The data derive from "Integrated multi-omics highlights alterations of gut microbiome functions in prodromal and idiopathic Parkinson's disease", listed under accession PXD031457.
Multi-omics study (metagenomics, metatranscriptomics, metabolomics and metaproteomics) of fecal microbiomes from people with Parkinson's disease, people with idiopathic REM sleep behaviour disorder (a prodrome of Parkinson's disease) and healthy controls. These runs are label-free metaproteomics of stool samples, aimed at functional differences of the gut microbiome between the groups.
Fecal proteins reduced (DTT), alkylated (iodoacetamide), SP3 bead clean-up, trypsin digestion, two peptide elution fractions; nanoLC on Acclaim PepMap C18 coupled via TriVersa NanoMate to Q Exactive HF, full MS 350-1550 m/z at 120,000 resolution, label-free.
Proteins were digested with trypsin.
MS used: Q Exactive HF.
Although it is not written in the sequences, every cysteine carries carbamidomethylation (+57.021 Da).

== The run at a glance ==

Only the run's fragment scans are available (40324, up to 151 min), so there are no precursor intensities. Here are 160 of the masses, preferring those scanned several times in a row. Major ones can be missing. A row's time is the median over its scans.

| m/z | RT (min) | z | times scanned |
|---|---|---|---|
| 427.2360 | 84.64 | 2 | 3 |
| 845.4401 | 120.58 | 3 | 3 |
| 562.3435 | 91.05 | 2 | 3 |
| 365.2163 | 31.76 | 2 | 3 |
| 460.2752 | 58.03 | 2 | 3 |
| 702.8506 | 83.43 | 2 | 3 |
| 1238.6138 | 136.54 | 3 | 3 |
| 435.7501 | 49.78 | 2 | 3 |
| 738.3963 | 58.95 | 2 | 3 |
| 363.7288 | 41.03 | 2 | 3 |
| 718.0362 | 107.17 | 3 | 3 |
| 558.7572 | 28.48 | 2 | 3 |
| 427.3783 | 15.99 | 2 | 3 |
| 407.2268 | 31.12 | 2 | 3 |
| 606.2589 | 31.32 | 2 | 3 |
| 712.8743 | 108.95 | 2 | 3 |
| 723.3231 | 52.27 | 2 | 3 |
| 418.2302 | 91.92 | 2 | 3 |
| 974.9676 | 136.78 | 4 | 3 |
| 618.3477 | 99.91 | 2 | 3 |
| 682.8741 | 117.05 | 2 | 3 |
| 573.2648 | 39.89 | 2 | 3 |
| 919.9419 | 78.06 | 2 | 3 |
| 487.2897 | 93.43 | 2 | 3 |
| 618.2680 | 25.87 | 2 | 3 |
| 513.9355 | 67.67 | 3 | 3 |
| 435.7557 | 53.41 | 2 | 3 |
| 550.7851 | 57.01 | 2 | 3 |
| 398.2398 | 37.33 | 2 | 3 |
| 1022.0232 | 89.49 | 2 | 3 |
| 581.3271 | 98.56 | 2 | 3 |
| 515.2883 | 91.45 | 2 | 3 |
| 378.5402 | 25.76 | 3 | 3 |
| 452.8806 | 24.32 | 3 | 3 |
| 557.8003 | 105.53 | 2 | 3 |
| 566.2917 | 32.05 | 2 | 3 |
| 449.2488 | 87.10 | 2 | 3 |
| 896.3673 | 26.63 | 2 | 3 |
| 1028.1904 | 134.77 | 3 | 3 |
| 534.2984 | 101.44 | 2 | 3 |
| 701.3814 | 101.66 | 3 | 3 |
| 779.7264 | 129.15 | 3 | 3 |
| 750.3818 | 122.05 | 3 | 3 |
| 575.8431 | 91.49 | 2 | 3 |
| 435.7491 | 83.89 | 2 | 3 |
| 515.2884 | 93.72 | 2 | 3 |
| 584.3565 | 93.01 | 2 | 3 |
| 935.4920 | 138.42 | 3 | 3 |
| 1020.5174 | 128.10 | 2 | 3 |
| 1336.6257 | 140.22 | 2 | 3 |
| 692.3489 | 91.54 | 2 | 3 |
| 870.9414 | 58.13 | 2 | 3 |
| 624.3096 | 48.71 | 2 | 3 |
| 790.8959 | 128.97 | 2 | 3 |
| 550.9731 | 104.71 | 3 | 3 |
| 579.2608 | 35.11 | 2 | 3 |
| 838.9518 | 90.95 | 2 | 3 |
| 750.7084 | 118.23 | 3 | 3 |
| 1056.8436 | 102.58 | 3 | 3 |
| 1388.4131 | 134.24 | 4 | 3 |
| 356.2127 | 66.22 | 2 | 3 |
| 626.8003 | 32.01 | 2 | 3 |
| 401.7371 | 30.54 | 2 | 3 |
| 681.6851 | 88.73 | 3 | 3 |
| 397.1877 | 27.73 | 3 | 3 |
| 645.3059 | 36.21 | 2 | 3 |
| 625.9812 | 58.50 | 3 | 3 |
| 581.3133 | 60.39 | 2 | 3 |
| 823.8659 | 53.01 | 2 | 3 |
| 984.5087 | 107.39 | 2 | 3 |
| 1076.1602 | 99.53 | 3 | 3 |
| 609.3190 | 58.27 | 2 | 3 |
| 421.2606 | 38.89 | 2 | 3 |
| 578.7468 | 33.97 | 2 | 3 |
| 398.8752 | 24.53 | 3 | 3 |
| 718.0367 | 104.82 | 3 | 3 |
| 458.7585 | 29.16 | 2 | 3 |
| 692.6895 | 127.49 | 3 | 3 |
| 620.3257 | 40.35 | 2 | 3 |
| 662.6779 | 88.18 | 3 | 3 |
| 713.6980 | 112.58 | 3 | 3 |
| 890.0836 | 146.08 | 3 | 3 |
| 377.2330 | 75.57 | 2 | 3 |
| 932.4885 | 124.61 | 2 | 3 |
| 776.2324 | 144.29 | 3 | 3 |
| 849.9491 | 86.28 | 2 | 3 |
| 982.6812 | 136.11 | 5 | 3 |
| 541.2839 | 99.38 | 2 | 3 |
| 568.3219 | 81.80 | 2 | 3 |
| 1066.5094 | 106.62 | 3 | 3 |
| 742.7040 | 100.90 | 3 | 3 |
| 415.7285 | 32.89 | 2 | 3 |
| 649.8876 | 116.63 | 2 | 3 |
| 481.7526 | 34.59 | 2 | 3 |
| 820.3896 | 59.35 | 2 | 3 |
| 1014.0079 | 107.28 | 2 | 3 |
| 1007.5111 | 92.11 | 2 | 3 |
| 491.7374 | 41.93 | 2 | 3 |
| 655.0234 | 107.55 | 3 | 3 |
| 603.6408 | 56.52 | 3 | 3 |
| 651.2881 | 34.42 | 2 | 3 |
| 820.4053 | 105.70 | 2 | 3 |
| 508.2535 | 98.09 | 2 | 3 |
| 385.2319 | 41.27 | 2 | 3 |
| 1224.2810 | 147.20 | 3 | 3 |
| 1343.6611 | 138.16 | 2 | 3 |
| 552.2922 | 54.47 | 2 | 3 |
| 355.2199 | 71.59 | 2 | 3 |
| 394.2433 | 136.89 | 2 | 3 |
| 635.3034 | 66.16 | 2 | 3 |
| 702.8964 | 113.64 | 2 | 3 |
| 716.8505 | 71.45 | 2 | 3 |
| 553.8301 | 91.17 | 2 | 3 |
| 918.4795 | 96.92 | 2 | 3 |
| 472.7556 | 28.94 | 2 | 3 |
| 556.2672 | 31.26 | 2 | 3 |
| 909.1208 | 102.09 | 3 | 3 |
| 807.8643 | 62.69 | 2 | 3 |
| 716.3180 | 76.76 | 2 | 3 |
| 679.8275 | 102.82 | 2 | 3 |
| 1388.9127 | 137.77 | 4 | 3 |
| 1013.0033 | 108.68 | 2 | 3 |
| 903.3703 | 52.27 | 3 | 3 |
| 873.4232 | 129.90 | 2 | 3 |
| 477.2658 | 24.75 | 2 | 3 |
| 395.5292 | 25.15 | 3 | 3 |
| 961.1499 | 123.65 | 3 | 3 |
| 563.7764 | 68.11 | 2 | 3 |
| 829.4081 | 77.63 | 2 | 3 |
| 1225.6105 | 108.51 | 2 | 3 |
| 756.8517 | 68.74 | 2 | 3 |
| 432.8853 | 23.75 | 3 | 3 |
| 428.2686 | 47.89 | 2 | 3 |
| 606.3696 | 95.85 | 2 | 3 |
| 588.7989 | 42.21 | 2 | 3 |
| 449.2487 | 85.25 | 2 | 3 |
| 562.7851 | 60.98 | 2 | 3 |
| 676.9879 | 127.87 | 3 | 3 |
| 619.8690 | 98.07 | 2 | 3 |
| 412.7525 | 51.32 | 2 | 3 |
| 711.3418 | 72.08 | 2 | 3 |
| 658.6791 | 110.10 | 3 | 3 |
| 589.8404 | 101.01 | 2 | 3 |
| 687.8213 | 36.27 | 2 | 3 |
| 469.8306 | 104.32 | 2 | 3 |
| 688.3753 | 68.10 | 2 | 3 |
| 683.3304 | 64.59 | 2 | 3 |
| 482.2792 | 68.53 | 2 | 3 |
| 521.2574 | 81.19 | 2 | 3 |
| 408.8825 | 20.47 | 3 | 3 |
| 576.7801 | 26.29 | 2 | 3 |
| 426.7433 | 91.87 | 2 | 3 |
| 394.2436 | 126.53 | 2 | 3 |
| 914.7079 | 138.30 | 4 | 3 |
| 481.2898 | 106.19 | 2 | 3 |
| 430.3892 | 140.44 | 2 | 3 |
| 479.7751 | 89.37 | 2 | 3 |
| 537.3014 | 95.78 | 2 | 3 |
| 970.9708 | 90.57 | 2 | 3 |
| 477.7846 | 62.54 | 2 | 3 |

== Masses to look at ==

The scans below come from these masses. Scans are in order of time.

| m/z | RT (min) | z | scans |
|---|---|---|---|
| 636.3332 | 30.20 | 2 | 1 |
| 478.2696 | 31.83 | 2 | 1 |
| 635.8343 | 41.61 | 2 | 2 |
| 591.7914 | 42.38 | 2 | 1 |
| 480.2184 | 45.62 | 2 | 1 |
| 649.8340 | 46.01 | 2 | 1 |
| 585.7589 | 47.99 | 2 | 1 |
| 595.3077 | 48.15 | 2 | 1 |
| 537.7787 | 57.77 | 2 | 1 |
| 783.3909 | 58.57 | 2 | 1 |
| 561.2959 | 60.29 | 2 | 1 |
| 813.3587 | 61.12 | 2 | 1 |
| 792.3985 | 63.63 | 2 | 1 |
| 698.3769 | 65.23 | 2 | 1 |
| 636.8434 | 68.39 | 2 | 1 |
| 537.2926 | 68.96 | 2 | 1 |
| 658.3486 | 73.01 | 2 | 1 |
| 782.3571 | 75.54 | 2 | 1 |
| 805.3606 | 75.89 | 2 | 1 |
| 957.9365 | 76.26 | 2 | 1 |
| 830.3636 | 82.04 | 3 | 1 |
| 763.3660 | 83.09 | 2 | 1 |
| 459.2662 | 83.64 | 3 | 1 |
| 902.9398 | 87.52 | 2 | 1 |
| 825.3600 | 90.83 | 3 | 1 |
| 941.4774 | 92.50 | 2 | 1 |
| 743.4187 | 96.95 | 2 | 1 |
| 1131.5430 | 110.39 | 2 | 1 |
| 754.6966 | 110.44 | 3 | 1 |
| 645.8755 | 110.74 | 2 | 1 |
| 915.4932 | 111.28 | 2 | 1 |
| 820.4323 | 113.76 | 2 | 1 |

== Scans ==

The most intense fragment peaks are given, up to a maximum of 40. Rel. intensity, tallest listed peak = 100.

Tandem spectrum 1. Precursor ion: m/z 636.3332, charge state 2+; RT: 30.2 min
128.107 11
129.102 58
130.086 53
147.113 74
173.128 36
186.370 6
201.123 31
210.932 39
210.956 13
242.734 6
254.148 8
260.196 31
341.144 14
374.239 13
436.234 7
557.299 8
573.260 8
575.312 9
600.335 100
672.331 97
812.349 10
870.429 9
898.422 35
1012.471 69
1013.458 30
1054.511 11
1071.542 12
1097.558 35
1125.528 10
Matched peaks: 147.113 y(1) +K, 260.196 y(2) +L, 374.239 y(3) +N, 600.335 y(5) +PE, 436.234 y(7)++ +RD, 1071.542 y(9) +AE, 201.123 b(2) +VT, 557.299 b(5) +AER, 672.331 b(6) +D, 898.422 b(8) +PE, 1012.471 b(9) +N, 129.102 y(1)-H2O, 130.086 y(1)-NH3, 1054.511 y(9)-NH3, 254.148 b(3)-H2O, 173.128 a(2), 870.429 a(8), 341.144 int. PEN, 1013.458 b(9) isotope
Best candidate: VTAERDPENLK
Confidence in the match: 0.99

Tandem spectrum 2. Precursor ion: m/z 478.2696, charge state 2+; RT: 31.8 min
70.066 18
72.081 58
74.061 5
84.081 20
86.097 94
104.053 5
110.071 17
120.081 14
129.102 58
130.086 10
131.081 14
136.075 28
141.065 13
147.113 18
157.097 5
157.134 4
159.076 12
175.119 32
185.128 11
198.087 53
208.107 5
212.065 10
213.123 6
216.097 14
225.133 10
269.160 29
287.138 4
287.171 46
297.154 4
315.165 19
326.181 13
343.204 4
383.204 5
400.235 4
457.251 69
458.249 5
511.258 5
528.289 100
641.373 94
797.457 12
Matched peaks: 175.119 y(1) +R, 343.204 y(3) +PA, 400.235 y(4) +G, 457.251 y(5) +G, 528.289 y(6) +A, 641.373 y(7) +I, 797.457 y(9) +GV, 159.076 b(2) +GT, 216.097 b(3) +G, 315.165 b(4) +V, 326.181 y(3)-NH3, 383.204 y(4)-NH3, 511.258 y(6)-NH3, 141.065 b(2)-H2O, 198.087 b(3)-H2O, 297.154 b(4)-H2O, 131.081 a(2), 287.171 a(4), 129.102 int. GV-CO, 157.097 int. GV, 157.134 int. IA-CO, 185.128 int. IA, 70.066 imm P, 72.081 imm V, 74.061 imm T, 86.097 imm L/I, 458.249 y(5) isotope
Best candidate: GTGVIAGGPAR
Confidence in the match: 0.99

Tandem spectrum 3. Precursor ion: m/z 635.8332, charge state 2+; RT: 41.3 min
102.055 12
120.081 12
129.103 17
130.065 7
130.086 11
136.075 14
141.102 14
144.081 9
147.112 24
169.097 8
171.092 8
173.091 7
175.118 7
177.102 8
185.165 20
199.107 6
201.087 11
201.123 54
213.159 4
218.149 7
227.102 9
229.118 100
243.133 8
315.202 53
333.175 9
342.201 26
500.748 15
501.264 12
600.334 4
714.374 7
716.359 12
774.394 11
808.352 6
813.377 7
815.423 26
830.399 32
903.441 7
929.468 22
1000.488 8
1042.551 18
Matched peaks: 147.112 y(1) +K, 218.149 y(2) +A, 315.202 y(3) +P, 501.264 y(5) +GE, 716.359 y(7) +SQ, 830.399 y(8) +N, 929.468 y(9) +V, 1042.551 y(10) +L, 229.118 b(2) +VE, 342.201 b(3) +L, 129.103 y(1)-H2O, 130.086 y(1)-NH3, 813.377 y(8)-NH3, 201.123 a(2), 141.102 int. PA-CO, 169.097 int. PA, 185.165 int. LV-CO, 199.107 int. EP-CO, 213.159 int. LV, 227.102 int. EP, 243.133 int. EL, 102.055 imm E
Best candidate: VELVNSQGEPAK
Confidence in the match: 0.99

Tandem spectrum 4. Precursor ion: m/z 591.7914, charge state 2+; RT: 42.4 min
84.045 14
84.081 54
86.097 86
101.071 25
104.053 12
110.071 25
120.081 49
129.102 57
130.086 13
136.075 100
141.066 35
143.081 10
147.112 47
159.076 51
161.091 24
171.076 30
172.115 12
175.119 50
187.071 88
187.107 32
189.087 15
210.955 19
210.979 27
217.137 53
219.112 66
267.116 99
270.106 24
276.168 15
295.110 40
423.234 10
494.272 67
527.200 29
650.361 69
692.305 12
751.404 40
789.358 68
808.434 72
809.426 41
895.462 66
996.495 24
Matched peaks: 175.119 y(1) +R, 276.168 y(2) +T, 423.234 y(3) +F, 494.272 y(4) +A, 650.361 y(6) +GV, 751.404 y(7) +T, 808.434 y(8) +G, 895.462 y(9) +S, 187.071 b(2) +GE, 270.106 b(3)-H2O, 159.076 a(2), 84.045 imm E-H2O, 120.081 imm F, 809.426 y(8) isotope
Best candidate: GETSGTGVAFTR
Confidence in the match: 0.99

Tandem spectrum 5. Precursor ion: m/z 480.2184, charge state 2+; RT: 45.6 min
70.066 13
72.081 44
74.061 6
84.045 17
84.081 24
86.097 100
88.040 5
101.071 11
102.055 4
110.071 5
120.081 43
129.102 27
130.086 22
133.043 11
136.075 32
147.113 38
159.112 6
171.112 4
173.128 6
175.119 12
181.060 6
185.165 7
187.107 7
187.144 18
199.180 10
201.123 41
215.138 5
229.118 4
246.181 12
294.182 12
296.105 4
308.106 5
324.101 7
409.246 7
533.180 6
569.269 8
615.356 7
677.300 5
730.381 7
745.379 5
Matched peaks: 147.113 y(1) +K, 246.181 y(2) +V, 409.246 y(3) +Y, 569.269 y(4) +C, 129.102 y(1)-H2O, 130.086 y(1)-NH3, 533.180 b(4)-H2O, 101.071 a(1), 72.081 imm V, 84.045 imm Q-NH3, 84.081 imm K-NH3, 88.040 imm D, 120.081 imm F, 133.043 imm C(cam), 136.075 imm Y
Best candidate: QDFCYVK
Confidence in the match: 0.99

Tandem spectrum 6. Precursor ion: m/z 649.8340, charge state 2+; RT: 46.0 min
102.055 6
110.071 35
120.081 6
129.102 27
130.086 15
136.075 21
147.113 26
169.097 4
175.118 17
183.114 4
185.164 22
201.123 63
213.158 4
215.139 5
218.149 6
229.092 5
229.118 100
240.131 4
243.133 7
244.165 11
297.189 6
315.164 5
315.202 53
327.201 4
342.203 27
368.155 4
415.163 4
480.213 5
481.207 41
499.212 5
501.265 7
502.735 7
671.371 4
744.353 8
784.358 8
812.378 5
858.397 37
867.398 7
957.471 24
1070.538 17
Compared with scan 3, this peptide measures about 28.00 Da heavier. Shared peaks include that scan's b(2), b(3), y(1), y(2), y(3) and y(5). Shifted by that mass: that scan's y(7) to 744.353, y(8) to 858.397, y(9) to 957.471, y(10) to 1070.538.
Matched peaks: 147.113 y(1) +K, 218.149 y(2) +A, 315.202 y(3) +P, 501.265 y(5) +GE, 315.164 y(6)++ +Q, 744.353 y(7) +S[+27.9949], 858.397 y(8) +N, 957.471 y(9) +V, 1070.538 y(10) +L, 229.118 b(2) +VE, 342.203 b(3) +L, 129.102 y(1)-H2O, 130.086 y(1)-NH3, 297.189 y(3)-H2O, 201.123 a(2), 169.097 int. PA, 185.164 int. LV-CO, 213.158 int. LV, 215.139 int. EL-CO, 243.133 int. EL, 327.201 int. LVN, 415.163 int. NS[+27.9949]QG, 102.055 imm E
Best candidate: VELVNS[+27.9949]QGEPAK
Confidence in the match: 0.90

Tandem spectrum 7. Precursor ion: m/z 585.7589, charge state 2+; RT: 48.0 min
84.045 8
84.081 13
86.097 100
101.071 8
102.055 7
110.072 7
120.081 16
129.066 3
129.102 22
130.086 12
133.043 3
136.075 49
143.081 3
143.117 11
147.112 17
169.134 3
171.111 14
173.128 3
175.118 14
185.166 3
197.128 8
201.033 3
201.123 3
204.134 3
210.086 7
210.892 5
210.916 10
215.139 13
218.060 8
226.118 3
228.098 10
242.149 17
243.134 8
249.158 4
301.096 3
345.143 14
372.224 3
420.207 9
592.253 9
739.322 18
Matched peaks: 147.112 y(1) +K, 420.207 y(4) +GTD, 592.253 y(6) +GD, 739.322 y(7) +F, 218.060 b(2) +GC, 129.102 y(1)-H2O, 130.086 y(1)-NH3, 301.096 b(3)-H2O, 197.128 int. TI-H2O, 215.139 int. TI, 84.081 imm K-NH3, 86.097 imm L/I, 120.081 imm F, 133.043 imm C(cam)
Best candidate: GCTIFGDGTDK
Confidence in the match: 0.99

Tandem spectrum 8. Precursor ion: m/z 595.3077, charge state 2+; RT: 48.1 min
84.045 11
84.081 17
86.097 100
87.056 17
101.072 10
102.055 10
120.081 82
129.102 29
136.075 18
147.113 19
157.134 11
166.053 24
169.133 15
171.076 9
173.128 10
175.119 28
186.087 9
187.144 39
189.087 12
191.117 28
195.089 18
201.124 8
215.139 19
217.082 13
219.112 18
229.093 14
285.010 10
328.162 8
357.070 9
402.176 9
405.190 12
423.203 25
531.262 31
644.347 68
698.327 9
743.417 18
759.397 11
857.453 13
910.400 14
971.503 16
Matched peaks: 175.119 y(1) +R, 531.262 y(4) +NQN, 644.347 y(5) +L, 743.417 y(6) +V, 857.453 y(7) +N, 971.503 y(8) +N, 219.112 b(2) +FA, 191.117 a(2), 186.087 int. AN, 229.093 int. NN, 328.162 int. NNV, 84.045 imm Q-NH3, 86.097 imm L/I, 87.056 imm N, 101.072 imm Q, 120.081 imm F
Best candidate: FANNVLNQNR
Confidence in the match: 0.99

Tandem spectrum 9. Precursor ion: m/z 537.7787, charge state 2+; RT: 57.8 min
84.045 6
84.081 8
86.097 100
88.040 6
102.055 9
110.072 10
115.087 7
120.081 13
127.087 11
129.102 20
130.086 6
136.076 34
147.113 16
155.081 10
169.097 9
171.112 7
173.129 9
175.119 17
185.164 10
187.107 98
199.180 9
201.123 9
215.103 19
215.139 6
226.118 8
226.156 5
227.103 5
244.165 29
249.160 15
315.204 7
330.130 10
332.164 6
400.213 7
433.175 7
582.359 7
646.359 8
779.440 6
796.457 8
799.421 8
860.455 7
Matched peaks: 147.113 y(1) +K, 244.165 y(2) +P, 315.204 y(3) +A, 646.359 y(6) +AM[+15.9949]I, 860.455 y(8) +DV, 215.103 b(2) +DV, 330.130 b(3) +D, 129.102 y(1)-H2O, 130.086 y(1)-NH3, 226.156 y(2)-H2O, 582.359 y(6)-CH4SO, 796.457 y(8)-CH4SO, 88.040 a(1), 187.107 a(2), 169.097 int. AP, 171.112 int. VA, 332.164 int. AM[+15.9949]I, 433.175 int. DVAM[+15.9949], 84.081 imm K-NH3, 86.097 imm L/I
Best candidate: DVDVAM[+15.9949]IAPK
Confidence in the match: 0.99

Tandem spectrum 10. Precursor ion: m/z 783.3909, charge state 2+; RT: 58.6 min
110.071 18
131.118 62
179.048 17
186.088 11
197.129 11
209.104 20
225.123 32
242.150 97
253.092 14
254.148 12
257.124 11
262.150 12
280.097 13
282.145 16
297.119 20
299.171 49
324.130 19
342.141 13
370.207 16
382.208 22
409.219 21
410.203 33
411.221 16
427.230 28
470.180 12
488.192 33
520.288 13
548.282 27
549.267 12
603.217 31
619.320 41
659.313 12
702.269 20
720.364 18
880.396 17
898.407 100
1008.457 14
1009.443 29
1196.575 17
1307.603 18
Matched peaks: 179.048 y(1) +C, 280.097 y(2) +T, 488.192 y(4) +HA, 603.217 y(5) +D, 898.407 y(8) +PVV, 1196.575 y(11) +GLQ, 242.150 b(2) +LQ, 370.207 b(3) +Q, 427.230 b(4) +G, 470.180 y(4)-H2O, 880.396 y(8)-H2O, 1008.457 y(9)-H2O, 1009.443 y(9)-NH3, 1307.603 y(12)-NH3, 225.123 b(2)-NH3, 409.219 b(4)-H2O, 410.203 b(4)-NH3, 186.088 int. QG, 197.129 int. PV, 209.104 int. HA, 253.092 int. DH, 257.124 int. QQ, 299.171 int. QGL, 324.130 int. DHA, 411.221 int. PVVD, 548.282 int. PVVDH, 619.320 int. PVVDHA, 110.071 imm H
Best candidate: LQQGLQPVVDHATC
Confidence in the match: 0.99

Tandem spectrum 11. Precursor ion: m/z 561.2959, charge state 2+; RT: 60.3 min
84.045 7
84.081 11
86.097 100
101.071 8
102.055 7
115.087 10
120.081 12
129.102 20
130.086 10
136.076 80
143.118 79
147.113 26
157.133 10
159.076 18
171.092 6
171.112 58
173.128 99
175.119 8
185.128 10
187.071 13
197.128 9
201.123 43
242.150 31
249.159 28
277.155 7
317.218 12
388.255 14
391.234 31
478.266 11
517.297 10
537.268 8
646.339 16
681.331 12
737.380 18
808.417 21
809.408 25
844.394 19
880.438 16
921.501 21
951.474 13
Matched peaks: 147.113 y(1) +K, 317.218 y(3) +GI, 388.255 y(4) +A, 517.297 y(5) +E, 646.339 y(6) +E, 809.408 y(7) +Y, 880.438 y(8) +A, 951.474 y(9) +A, 171.112 b(2) +GL, 242.150 b(3) +A, 129.102 y(1)-H2O, 130.086 y(1)-NH3, 143.118 a(2), 157.133 int. LA-CO, 185.128 int. LA, 84.045 imm E-H2O, 84.081 imm K-NH3, 86.097 imm L/I, 102.055 imm E, 136.076 imm Y
Best candidate: GLAAYEEAGIK
Confidence in the match: 0.99
Probable second peptide in the scan: TVIASTASPFK, charge 2, m/z 561.31; its peaks: 201.123 b(2), 391.234 y(3), 478.266 y(4), 737.380 y(7), 808.417 y(8), 921.501 y(9)

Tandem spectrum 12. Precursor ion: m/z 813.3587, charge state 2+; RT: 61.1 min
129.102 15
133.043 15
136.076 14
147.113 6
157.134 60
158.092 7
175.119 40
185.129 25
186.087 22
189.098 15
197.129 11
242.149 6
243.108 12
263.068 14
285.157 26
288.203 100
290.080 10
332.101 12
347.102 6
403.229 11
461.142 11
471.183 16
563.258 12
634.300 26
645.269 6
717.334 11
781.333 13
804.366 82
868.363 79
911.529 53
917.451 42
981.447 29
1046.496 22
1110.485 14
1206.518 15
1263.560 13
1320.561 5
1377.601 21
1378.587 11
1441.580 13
Matched peaks: 175.119 y(1) +R, 288.203 y(2) +I, 403.229 y(3) +D, 563.258 y(4) +C, 634.300 y(5) +A, 781.333 y(6) +M[+15.9949], 868.363 y(7) +S, 981.447 y(8) +I, 1110.485 y(9) +E, 1441.580 y(13), 185.129 b(2) +AL, 242.149 b(3) +G, 645.269 b(7), 158.092 y(1)-NH3, 717.334 y(6)-CH4SO, 804.366 y(7)-CH4SO, 917.451 y(8)-CH4SO, 1046.496 y(9)-CH4SO, 1206.518 y(10)-CH4SO, 1320.561 y(12)-CH4SO, 1377.601 y(13)-CH4SO, 157.134 a(2), 285.157 int. LGGG, 290.080 int. CE, 332.101 int. GGGC, 347.102 int. GCE, 133.043 imm C(cam), 1378.587 y(13)-CH4SO isotope
Best candidate: ALGGGCEISM[+15.9949]ACDIR
Confidence in the match: 0.99

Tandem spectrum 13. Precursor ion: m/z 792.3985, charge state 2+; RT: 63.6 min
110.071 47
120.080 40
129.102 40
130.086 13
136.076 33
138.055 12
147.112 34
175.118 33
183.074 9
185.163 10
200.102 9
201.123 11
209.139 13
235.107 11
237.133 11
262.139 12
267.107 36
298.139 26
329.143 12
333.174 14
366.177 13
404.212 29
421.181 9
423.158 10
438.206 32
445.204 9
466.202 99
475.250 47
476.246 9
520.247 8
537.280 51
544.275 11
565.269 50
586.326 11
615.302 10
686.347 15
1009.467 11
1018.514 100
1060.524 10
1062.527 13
Matched peaks: 147.112 y(1) +K, 262.139 y(2) +D, 333.174 y(3) +A, 404.212 y(4) +A, 475.250 y(5) +A, 1018.514 y(10), 200.102 b(2) +AQ, 329.143 b(3) +E, 466.202 b(4) +H, 565.269 b(5) +V, 1009.467 b(9), 129.102 y(1)-H2O, 130.086 y(1)-NH3, 183.074 b(2)-NH3, 438.206 a(4), 537.280 a(5), 209.139 int. HV-CO, 237.133 int. HV, 267.107 int. EH, 298.139 int. PAE, 366.177 int. EHV, 445.204 int. PAEF, 544.275 int. PAEFV, 615.302 int. PAEFVA, 110.071 imm H, 120.080 imm F, 476.246 y(5) isotope
Best candidate: AQEHVPAEFVAAADK picked at isotope +1
Confidence in the match: 0.99

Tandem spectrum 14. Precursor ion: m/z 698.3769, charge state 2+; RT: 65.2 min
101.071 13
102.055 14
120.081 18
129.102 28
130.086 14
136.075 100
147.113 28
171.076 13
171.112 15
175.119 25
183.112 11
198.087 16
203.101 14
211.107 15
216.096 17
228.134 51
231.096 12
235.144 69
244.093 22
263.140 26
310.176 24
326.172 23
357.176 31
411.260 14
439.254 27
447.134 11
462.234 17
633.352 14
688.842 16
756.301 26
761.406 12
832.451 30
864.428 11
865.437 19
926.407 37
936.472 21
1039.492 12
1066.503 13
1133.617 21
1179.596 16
Matched peaks: 147.113 y(1) +K, 633.352 y(6), 761.406 y(7) +Q, 832.451 y(8) +A, 1133.617 y(11) +TSL, 263.140 b(2) +YV, 129.102 y(1)-H2O, 130.086 y(1)-NH3, 235.144 a(2), 101.071 imm Q, 136.075 imm Y
Best candidate: YVTSLAQSVNSVK
Confidence in the match: 0.90

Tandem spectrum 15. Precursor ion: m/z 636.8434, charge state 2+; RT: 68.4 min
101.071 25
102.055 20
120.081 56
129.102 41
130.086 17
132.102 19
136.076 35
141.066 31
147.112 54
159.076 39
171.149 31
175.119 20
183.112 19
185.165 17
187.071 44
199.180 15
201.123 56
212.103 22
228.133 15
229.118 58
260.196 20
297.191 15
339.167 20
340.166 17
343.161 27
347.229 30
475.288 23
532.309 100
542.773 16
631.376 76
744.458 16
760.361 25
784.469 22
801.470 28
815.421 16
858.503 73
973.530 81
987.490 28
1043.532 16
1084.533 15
Matched peaks: 147.112 y(1) +K, 260.196 y(2) +L, 347.229 y(3) +S, 475.288 y(5) +GA, 532.309 y(6) +G, 631.376 y(7) +V, 744.458 y(8) +L, 858.503 y(10) +GG, 973.530 y(11) +D, 187.071 b(2) +AD, 129.102 y(1)-H2O, 130.086 y(1)-NH3, 159.076 a(2), 183.112 int. SL-H2O, 201.123 int. SL, 228.133 int. GGL, 229.118 int. DI, 343.161 int. IDGG
Best candidate: ADIDGGLVGGASLK
Confidence in the match: 0.99

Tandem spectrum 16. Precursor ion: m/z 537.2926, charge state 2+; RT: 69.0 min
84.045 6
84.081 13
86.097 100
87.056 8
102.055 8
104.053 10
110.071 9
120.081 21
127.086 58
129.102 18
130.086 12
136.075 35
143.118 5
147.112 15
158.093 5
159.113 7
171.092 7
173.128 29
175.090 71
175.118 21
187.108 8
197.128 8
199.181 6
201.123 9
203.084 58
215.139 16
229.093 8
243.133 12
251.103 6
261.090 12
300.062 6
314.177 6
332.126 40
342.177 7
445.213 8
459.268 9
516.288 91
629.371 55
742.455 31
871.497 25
Matched peaks: 175.118 y(1) +R, 459.268 y(4) +GNI, 516.288 y(5) +G, 629.371 y(6) +I, 742.455 y(7) +L, 871.497 y(8) +E, 203.084 b(2) +AM, 332.126 b(3) +E, 445.213 b(4) +L, 158.093 y(1)-NH3, 175.090 a(2), 215.139 int. EL-CO, 229.093 int. GGN, 243.133 int. EL, 261.090 int. ME, 342.177 int. IGGN, 84.045 imm E-H2O, 86.097 imm L/I, 87.056 imm N, 102.055 imm E, 104.053 imm M
Best candidate: AMELIGGNIR
Confidence in the match: 0.99

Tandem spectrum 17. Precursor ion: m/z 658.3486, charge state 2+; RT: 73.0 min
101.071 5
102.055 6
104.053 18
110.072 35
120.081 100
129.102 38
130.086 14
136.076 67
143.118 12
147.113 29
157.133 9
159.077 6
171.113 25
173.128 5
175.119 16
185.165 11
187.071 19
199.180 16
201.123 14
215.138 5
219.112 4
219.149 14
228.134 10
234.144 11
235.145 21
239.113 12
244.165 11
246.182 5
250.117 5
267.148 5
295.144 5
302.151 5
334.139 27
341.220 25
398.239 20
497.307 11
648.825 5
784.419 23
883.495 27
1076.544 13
Matched peaks: 147.113 y(1) +K, 244.165 y(2) +P, 341.220 y(3) +P, 398.239 y(4) +G, 497.307 y(5) +V, 784.419 y(8) +SAE, 883.495 y(9) +V, 187.071 b(2) +GE, 334.139 b(3) +F, 129.102 y(1)-H2O, 130.086 y(1)-NH3, 159.077 a(2), 102.055 imm E, 120.081 imm F
Best candidate: GEFVVSAEVGPPK
Confidence in the match: 0.99

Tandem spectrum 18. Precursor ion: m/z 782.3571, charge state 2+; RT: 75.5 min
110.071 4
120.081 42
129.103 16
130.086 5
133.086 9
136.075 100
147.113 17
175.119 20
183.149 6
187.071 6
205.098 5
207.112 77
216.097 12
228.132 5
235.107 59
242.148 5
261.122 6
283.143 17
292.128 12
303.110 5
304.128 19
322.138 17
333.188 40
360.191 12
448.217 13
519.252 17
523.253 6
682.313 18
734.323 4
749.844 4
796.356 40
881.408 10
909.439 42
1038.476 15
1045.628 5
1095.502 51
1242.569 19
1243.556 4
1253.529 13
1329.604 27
Matched peaks: 175.119 y(1) +R, 333.188 y(3) +AS, 448.217 y(4) +D, 519.252 y(5) +A, 682.313 y(6) +Y, 796.356 y(7) +N, 909.439 y(8) +L, 1038.476 y(9) +E, 1095.502 y(10) +G, 1242.569 y(11) +F, 1329.604 y(12) +S, 235.107 b(2) +YA, 322.138 b(3) +S, 304.128 b(3)-H2O, 207.112 a(2), 187.071 int. GE, 205.098 int. FG, 228.132 int. LN, 292.128 int. SFG, 120.081 imm F, 136.075 imm Y, 1243.556 y(11) isotope
Best candidate: YASFGELNYADASR
Confidence in the match: 0.99

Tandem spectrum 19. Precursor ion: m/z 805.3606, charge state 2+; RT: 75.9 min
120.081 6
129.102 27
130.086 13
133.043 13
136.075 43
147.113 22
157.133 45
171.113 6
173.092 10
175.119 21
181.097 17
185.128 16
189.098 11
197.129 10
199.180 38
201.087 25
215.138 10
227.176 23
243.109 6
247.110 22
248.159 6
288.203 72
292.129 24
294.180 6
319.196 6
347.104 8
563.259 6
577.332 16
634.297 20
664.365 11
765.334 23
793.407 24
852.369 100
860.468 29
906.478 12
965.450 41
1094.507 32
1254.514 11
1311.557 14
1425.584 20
Against scan 12, this peptide measures about 16.00 Da lighter. The peaks in common include that scan's b(2), y(1), y(2), y(4) and y(5). Moved by the same mass: scan 12's y(6) to 765.334, y(7) to 852.369, y(8) to 965.450, y(9) to 1094.507, y(13) to 1425.584.
Matched peaks: 175.119 y(1) +R, 288.203 y(2) +I, 563.259 y(4) +CD, 634.297 y(5) +A, 765.334 y(6) +M, 852.369 y(7) +S, 965.450 y(8) +I, 1094.507 y(9) +E, 1254.514 y(10) +C, 1311.557 y(11) +G, 1425.584 y(13) +GG, 185.128 b(2) +AL, 157.133 a(2), 171.113 int. LG, 347.104 int. GCE, 133.043 imm C(cam)
Best candidate: ALGGGCEISMACDIR
Confidence in the match: 0.99

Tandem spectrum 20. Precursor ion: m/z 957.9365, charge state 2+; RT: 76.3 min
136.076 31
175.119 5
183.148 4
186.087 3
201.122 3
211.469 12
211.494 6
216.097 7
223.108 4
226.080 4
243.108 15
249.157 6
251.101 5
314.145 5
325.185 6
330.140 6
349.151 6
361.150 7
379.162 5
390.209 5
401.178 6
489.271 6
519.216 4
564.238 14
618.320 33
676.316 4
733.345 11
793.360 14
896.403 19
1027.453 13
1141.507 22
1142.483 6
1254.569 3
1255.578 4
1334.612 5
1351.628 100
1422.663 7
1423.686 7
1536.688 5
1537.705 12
Matched peaks: 175.119 y(1) +R, 390.209 y(3) +NT, 489.271 y(4) +V, 618.320 y(5) +E, 733.345 y(6) +D, 896.403 y(7) +Y, 1027.453 y(8) +M, 1141.507 y(9) +N, 1254.569 y(10) +L, 1351.628 y(11) +P, 676.316 y(11)++, 1422.663 y(12) +A, 1536.688 y(13) +N, 251.101 b(2) +YS, 379.162 b(3) +Q, 564.238 b(5) +NA, 1334.612 y(11)-NH3, 361.150 b(3)-H2O, 223.108 a(2), 186.087 int. NA, 216.097 int. SQ, 243.108 int. QN, 314.145 int. QNA, 325.185 int. PLN, 330.140 int. SQN, 401.178 int. SQNA, 136.076 imm Y, 1255.578 y(10) isotope, 1423.686 y(12) isotope
Best candidate: YSQNAPLNMYDEVNTR
Confidence in the match: 0.99

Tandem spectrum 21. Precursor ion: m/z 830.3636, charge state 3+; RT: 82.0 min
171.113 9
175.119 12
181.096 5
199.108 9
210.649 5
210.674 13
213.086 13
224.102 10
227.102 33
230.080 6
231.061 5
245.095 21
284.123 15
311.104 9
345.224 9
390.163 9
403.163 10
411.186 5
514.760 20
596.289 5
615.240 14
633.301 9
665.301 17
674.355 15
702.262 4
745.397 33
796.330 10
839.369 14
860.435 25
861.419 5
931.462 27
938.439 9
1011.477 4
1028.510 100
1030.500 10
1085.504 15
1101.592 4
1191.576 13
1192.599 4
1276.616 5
Matched peaks: 175.119 y(1) +R, 345.224 y(3) +GI, 674.355 y(6) +SQN, 745.397 y(7) +A, 931.462 y(9) +AD, 1028.510 y(10) +P, 514.760 y(10)++, 1191.576 y(11) +Y, 596.289 y(11)++, 311.104 b(2) +YM[+15.9949], 702.262 b(5) +FPM[+15.9949], 1011.477 y(10)-NH3, 796.330 b(7)-CH4SO, 171.113 int. GI, 181.096 int. TP-H2O, 199.108 int. TP, 213.086 int. PD, 227.102 int. PE, 245.095 int. PM[+15.9949], 284.123 int. PAD, 390.163 int. PEY, 403.163 int. PM[+15.9949]GT, 411.186 int. TPDP, 615.240 int. PM[+15.9949]GTPD
Best candidate: YM[+15.9949]FPM[+15.9949]GTPDPEYPADASQNGIR
Confidence in the match: 0.90

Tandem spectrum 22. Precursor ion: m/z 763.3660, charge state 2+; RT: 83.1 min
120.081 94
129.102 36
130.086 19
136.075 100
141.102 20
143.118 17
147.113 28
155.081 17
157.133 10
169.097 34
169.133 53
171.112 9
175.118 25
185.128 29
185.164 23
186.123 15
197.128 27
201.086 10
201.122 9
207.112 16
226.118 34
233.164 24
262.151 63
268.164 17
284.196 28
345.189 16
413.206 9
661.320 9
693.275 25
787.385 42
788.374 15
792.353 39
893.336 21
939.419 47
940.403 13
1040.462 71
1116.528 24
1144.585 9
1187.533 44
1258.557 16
Matched peaks: 175.118 y(1) +R, 262.151 y(2) +S, 693.275 y(6), 792.353 y(7) +V, 939.419 y(8) +F, 1040.462 y(9) +T, 1187.533 y(10) +F, 1258.557 y(11) +A, 171.112 b(2) +IG, 268.164 b(3) +P, 143.118 a(2), 141.102 int. PA-CO, 155.081 int. GP, 169.097 int. PA, 226.118 int. GPA, 120.081 imm F
Best candidate: IGPAFTFVNSDDSR
Confidence in the match: 0.99

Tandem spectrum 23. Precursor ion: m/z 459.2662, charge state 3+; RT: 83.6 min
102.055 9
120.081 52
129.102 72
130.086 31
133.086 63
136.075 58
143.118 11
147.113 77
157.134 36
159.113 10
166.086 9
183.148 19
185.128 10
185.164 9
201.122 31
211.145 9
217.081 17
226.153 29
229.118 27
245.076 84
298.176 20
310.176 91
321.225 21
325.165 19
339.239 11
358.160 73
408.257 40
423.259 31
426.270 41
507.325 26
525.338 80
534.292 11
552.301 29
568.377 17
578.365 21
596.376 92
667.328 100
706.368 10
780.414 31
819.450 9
Matched peaks: 147.113 y(1) +K, 310.176 y(2) +Y, 423.259 y(3) +L, 552.301 y(4) +E, 667.328 y(5) +D, 780.414 y(6) +I, 226.153 b(2) +KP, 339.239 b(3) +L, 426.270 b(4) +S, 525.338 b(5) +V, 596.376 b(6) +A, 129.102 y(1)-H2O, 130.086 y(1)-NH3, 534.292 y(4)-H2O, 325.165 y(5)-H2O++, 321.225 b(3)-H2O, 408.257 b(4)-H2O, 507.325 b(5)-H2O, 578.365 b(6)-H2O, 568.377 a(6), 157.134 int. AI-CO, 183.148 int. PL-CO, 185.128 int. AI, 201.122 int. LS, 211.145 int. PL, 217.081 int. DE-CO, 229.118 int. ID, 245.076 int. DE, 298.176 int. PLS, 358.160 int. IDE, 102.055 imm E, 136.075 imm Y
Best candidate: KPLSVAIDELYK
Confidence in the match: 0.99

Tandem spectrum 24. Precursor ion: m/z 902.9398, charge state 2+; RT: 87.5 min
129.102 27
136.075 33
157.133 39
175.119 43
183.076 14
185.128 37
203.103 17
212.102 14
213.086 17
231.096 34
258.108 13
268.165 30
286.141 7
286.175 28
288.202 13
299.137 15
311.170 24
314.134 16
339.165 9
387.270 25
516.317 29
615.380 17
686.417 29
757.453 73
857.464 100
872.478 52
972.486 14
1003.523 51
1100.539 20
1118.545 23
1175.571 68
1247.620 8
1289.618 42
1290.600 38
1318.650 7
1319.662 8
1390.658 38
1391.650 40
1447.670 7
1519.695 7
Matched peaks: 175.119 y(1) +R, 288.202 y(2) +L, 387.270 y(3) +V, 516.317 y(4) +E, 615.380 y(5) +V, 686.417 y(6) +A, 757.453 y(7) +A, 872.478 y(8) +D, 1003.523 y(9) +M, 1118.545 y(10) +D, 1175.571 y(11) +G, 1390.658 y(13) +TN, 1519.695 y(14) +E, 185.128 b(2) +AL, 286.175 b(3) +T, 1100.539 y(10)-H2O, 268.165 b(3)-H2O, 157.133 a(2), 203.103 int. TE-CO, 213.086 int. TE-H2O, 231.096 int. TE, 258.108 int. DAA, 1391.650 y(13) isotope
Best candidate: ALTETNGDMDAAVEVLR
Confidence in the match: 0.99

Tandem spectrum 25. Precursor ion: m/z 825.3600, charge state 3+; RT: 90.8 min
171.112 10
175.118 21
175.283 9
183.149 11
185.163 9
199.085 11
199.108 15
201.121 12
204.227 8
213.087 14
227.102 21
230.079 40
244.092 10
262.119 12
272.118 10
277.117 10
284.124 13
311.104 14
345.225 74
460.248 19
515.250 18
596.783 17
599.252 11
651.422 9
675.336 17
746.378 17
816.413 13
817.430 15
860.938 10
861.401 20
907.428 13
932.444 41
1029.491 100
Against scan 21, this peptide measures about 15.01 Da lighter. Shared peaks include that scan's b(2), y(1) and y(3).
Matched peaks: 175.118 y(1) +R, 345.225 y(3) +GI, 460.248 y(4) +N[+0.9840], 675.336 y(6) +SQ, 746.378 y(7) +A, 861.401 y(8) +D, 932.444 y(9) +A, 1029.491 y(10) +P, 515.250 y(10)++, 596.783 y(11)++ +Y, 311.104 b(2) +YM[+15.9949], 171.112 int. GI, 199.108 int. TP, 213.087 int. PD, 227.102 int. PE, 244.092 int. QN[+0.9840], 284.124 int. PAD, 599.252 int. PMGTPD
Best candidate: YM[+15.9949]FPMGTPDPEYPADASQN[+0.9840]GIR
Confidence in the match: 0.80
Next best: YMFPM[+15.9949]GTPDPEYPADASQN[+0.9840]GIR (0.05); anything else (0.15)
The site of the modification is ambiguous.

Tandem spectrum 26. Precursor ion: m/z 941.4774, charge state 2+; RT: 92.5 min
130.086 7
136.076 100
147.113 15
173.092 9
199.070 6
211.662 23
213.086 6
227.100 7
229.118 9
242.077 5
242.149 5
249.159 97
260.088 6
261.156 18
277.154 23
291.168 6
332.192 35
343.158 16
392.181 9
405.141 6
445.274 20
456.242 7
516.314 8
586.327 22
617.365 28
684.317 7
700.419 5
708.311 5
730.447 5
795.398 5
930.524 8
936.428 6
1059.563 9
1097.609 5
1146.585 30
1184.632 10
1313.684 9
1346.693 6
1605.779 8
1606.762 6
Matched peaks: none
Best candidate: not identified

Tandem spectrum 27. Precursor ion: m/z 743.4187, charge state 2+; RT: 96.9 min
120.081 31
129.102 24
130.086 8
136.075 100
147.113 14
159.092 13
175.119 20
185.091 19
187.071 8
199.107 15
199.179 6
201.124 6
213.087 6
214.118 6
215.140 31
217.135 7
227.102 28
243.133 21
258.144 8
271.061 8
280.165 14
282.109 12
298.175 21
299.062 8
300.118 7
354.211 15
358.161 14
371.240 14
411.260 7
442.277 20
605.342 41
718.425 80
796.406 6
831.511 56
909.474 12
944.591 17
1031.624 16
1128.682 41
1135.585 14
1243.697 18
Matched peaks: 175.119 y(1) +R, 371.240 y(3) +PV, 442.277 y(4) +A, 605.342 y(5) +Y, 718.425 y(6) +I, 831.511 y(7) +I, 944.591 y(8) +L, 1031.624 y(9) +S, 1128.682 y(10) +P, 1243.697 y(11) +D, 243.133 b(2) +LE, 358.161 b(3) +D, 354.211 y(3)-NH3, 215.140 a(2), 185.091 int. PS, 201.124 int. SL, 213.087 int. DP, 280.165 int. PSL-H2O, 282.109 int. DPS-H2O, 298.175 int. PSL, 300.118 int. DPS, 411.260 int. PSLI, 136.075 imm Y
Best candidate: LEDPSLIIYAPVR
Confidence in the match: 0.99

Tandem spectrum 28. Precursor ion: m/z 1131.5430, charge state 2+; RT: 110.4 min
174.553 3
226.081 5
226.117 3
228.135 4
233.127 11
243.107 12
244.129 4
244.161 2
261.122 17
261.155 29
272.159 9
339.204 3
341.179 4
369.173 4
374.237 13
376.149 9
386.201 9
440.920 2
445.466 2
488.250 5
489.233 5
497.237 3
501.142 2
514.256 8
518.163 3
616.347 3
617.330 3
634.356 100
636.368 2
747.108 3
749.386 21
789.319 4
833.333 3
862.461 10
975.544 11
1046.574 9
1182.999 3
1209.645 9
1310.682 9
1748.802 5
Matched peaks: 261.155 y(2) +NK, 374.237 y(3) +L, 634.356 y(5) +PY, 749.386 y(6) +D, 862.461 y(7) +L, 975.544 y(8) +L, 1046.574 y(9) +A, 1209.645 y(10) +Y, 1310.682 y(11) +T, 1748.802 y(14) +CDY, 272.159 b(3) +TGI, 386.201 b(4) +N, 514.256 b(5) +Q, 789.319 b(7) +CD, 244.129 y(2)-NH3, 617.330 y(5)-NH3, 369.173 b(4)-NH3, 497.237 b(5)-NH3, 244.161 a(3), 228.135 int. IN, 233.127 int. PY-CO, 243.107 int. NQ, 261.122 int. PY, 376.149 int. DPY, 488.250 int. PYLN, 489.233 int. LDPY, 518.163 int. NQCD
Best candidate: TGINQCDYTYALLDPYLNK
Confidence in the match: 0.99

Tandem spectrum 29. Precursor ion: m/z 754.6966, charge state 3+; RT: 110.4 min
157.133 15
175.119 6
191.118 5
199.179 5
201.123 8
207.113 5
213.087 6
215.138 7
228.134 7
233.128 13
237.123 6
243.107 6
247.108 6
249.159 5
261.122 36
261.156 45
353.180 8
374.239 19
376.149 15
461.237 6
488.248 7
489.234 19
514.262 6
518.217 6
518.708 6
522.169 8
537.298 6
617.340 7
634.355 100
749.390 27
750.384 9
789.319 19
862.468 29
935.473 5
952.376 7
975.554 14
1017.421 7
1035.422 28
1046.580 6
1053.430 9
Same neutral mass as scan 28, in a different charge state and at about the same time. The peaks in common include scan 28's b(7), y(2), y(3), y(5), y(6), y(7), y(8) and y(9).
Matched peaks: 261.156 y(2) +NK, 374.239 y(3) +L, 537.298 y(4) +Y, 634.355 y(5) +P, 749.390 y(6) +D, 862.468 y(7) +L, 975.554 y(8) +L, 1046.580 y(9) +A, 514.262 b(5), 789.319 b(7) +CD, 952.376 b(8) +Y, 1053.430 b(9) +T, 1035.422 b(9)-H2O, 213.087 int. DP, 228.134 int. IN, 233.128 int. PY-CO, 243.107 int. NQ, 261.122 int. PY, 376.149 int. DPY, 488.248 int. PYLN, 489.234 int. LDPY, 750.384 y(6) isotope
Best candidate: TGINQCDYTYALLDPYLNK
Confidence in the match: 0.99

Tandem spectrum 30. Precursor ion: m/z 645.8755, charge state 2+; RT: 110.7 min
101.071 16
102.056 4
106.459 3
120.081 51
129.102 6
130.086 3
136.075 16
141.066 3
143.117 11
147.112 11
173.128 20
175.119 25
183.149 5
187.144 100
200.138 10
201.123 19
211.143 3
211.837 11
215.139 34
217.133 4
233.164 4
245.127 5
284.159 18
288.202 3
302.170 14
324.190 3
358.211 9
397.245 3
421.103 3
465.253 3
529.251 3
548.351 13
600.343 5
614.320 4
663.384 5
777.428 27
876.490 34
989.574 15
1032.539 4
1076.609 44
Matched peaks: 175.119 y(1) +R, 288.202 y(2) +I, 548.351 y(4) +FI, 663.384 y(5) +D, 777.428 y(6) +N, 876.490 y(7) +V, 989.574 y(8) +L, 1076.609 y(9) +S, 215.139 b(2) +TL, 302.170 b(3) +S, 284.159 b(3)-H2O, 397.245 b(4)-H2O, 187.144 a(2), 173.128 int. LS-CO, 201.123 int. LS, 120.081 imm F
Best candidate: TLSLVNDFIIR
Confidence in the match: 0.99

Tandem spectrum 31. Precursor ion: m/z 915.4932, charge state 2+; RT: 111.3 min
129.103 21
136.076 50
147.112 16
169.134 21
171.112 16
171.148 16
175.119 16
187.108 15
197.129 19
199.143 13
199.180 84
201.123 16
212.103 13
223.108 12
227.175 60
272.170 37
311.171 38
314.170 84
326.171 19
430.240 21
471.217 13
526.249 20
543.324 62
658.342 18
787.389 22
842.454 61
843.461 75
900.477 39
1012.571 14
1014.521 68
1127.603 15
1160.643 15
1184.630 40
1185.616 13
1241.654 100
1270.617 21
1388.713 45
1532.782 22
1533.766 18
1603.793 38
Matched peaks: 175.119 y(1) +R, 272.170 y(2) +P, 430.240 y(4) +SA, 543.324 y(5) +I, 658.342 y(6) +D, 787.389 y(7) +E, 900.477 y(8) +L, 1014.521 y(9) +N, 1127.603 y(10) +I, 1184.630 y(11) +G, 1241.654 y(12) +G, 1388.713 y(13) +F, 1532.782 y(15) +GS, 1603.793 y(16) +A, 227.175 b(2) +LL, 1270.617 b(13)-NH3, 199.180 a(2), 171.112 int. GI, 201.123 int. IS, 1185.616 y(11) isotope, 1533.766 y(15) isotope
Best candidate: LLAGSFGGINLEDISAPR
Confidence in the match: 0.99

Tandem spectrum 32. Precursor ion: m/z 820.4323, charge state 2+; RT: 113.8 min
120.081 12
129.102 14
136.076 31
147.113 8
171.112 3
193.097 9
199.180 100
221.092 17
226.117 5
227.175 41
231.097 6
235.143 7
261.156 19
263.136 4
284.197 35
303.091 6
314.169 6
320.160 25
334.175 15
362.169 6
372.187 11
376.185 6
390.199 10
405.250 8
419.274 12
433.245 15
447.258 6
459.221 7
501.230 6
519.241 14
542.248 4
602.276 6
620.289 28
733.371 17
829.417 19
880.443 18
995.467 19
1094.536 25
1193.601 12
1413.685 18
Matched peaks: 147.113 y(1) +K, 261.156 y(2) +N, 390.199 y(3) +E, 519.241 y(4) +E, 620.289 y(5) +T, 733.371 y(6) +L, 880.443 y(7) +F, 995.467 y(8) +D, 1094.536 y(9) +V, 1193.601 y(10) +V, 1413.685 y(12) +GY, 227.175 b(2) +II, 284.197 b(3) +G, 447.258 b(4) +Y, 129.102 y(1)-H2O, 372.187 y(3)-H2O, 501.230 y(4)-H2O, 602.276 y(5)-H2O, 199.180 a(2), 171.112 int. IG, 193.097 int. GY-CO, 221.092 int. GY, 231.097 int. TE, 235.143 int. YV-CO, 263.136 int. YV, 314.169 int. VVD, 320.160 int. GYV, 334.175 int. IGY, 362.169 int. VDF, 376.185 int. DFL, 433.245 int. IGYV, 120.081 imm F, 136.076 imm Y
Best candidate: IIGYVVDFLTEENK
Confidence in the match: 0.99

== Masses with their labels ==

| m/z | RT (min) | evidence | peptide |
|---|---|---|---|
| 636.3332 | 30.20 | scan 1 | VTAERDPENLK |
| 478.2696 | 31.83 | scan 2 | GTGVIAGGPAR |
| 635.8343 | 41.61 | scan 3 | VELVNSQGEPAK |
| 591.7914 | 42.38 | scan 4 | GETSGTGVAFTR |
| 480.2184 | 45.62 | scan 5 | QDFCYVK |
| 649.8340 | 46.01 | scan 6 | VELVNS[+27.9949]QGEPAK |
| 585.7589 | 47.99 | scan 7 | GCTIFGDGTDK |
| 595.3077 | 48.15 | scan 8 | FANNVLNQNR |
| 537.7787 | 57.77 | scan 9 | DVDVAM[+15.9949]IAPK |
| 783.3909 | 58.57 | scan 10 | LQQGLQPVVDHATC |
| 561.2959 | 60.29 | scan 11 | GLAAYEEAGIK |
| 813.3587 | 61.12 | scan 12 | ALGGGCEISM[+15.9949]ACDIR |
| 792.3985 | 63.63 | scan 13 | AQEHVPAEFVAAADK picked at isotope +1 |
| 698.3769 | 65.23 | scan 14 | YVTSLAQSVNSVK |
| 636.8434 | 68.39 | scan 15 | ADIDGGLVGGASLK |
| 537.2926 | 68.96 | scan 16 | AMELIGGNIR |
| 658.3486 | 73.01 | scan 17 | GEFVVSAEVGPPK |
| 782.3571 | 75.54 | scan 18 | YASFGELNYADASR |
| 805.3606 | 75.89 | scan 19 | ALGGGCEISMACDIR |
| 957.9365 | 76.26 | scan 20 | YSQNAPLNMYDEVNTR |
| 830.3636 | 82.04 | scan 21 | YM[+15.9949]FPM[+15.9949]GTPDPEYPADASQNGIR |
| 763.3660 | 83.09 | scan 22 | IGPAFTFVNSDDSR |
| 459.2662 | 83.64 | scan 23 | KPLSVAIDELYK |
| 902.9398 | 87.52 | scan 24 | ALTETNGDMDAAVEVLR |
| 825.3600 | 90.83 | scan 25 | YM[+15.9949]FPMGTPDPEYPADASQN[+0.9840]GIR (site uncertain) |
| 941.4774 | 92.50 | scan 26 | no label |
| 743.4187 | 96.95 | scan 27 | LEDPSLIIYAPVR |
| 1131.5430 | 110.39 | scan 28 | TGINQCDYTYALLDPYLNK |
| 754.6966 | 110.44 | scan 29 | TGINQCDYTYALLDPYLNK |
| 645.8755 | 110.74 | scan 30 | TLSLVNDFIIR |
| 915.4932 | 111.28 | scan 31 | LLAGSFGGINLEDISAPR |
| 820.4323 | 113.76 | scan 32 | IIGYVVDFLTEENK |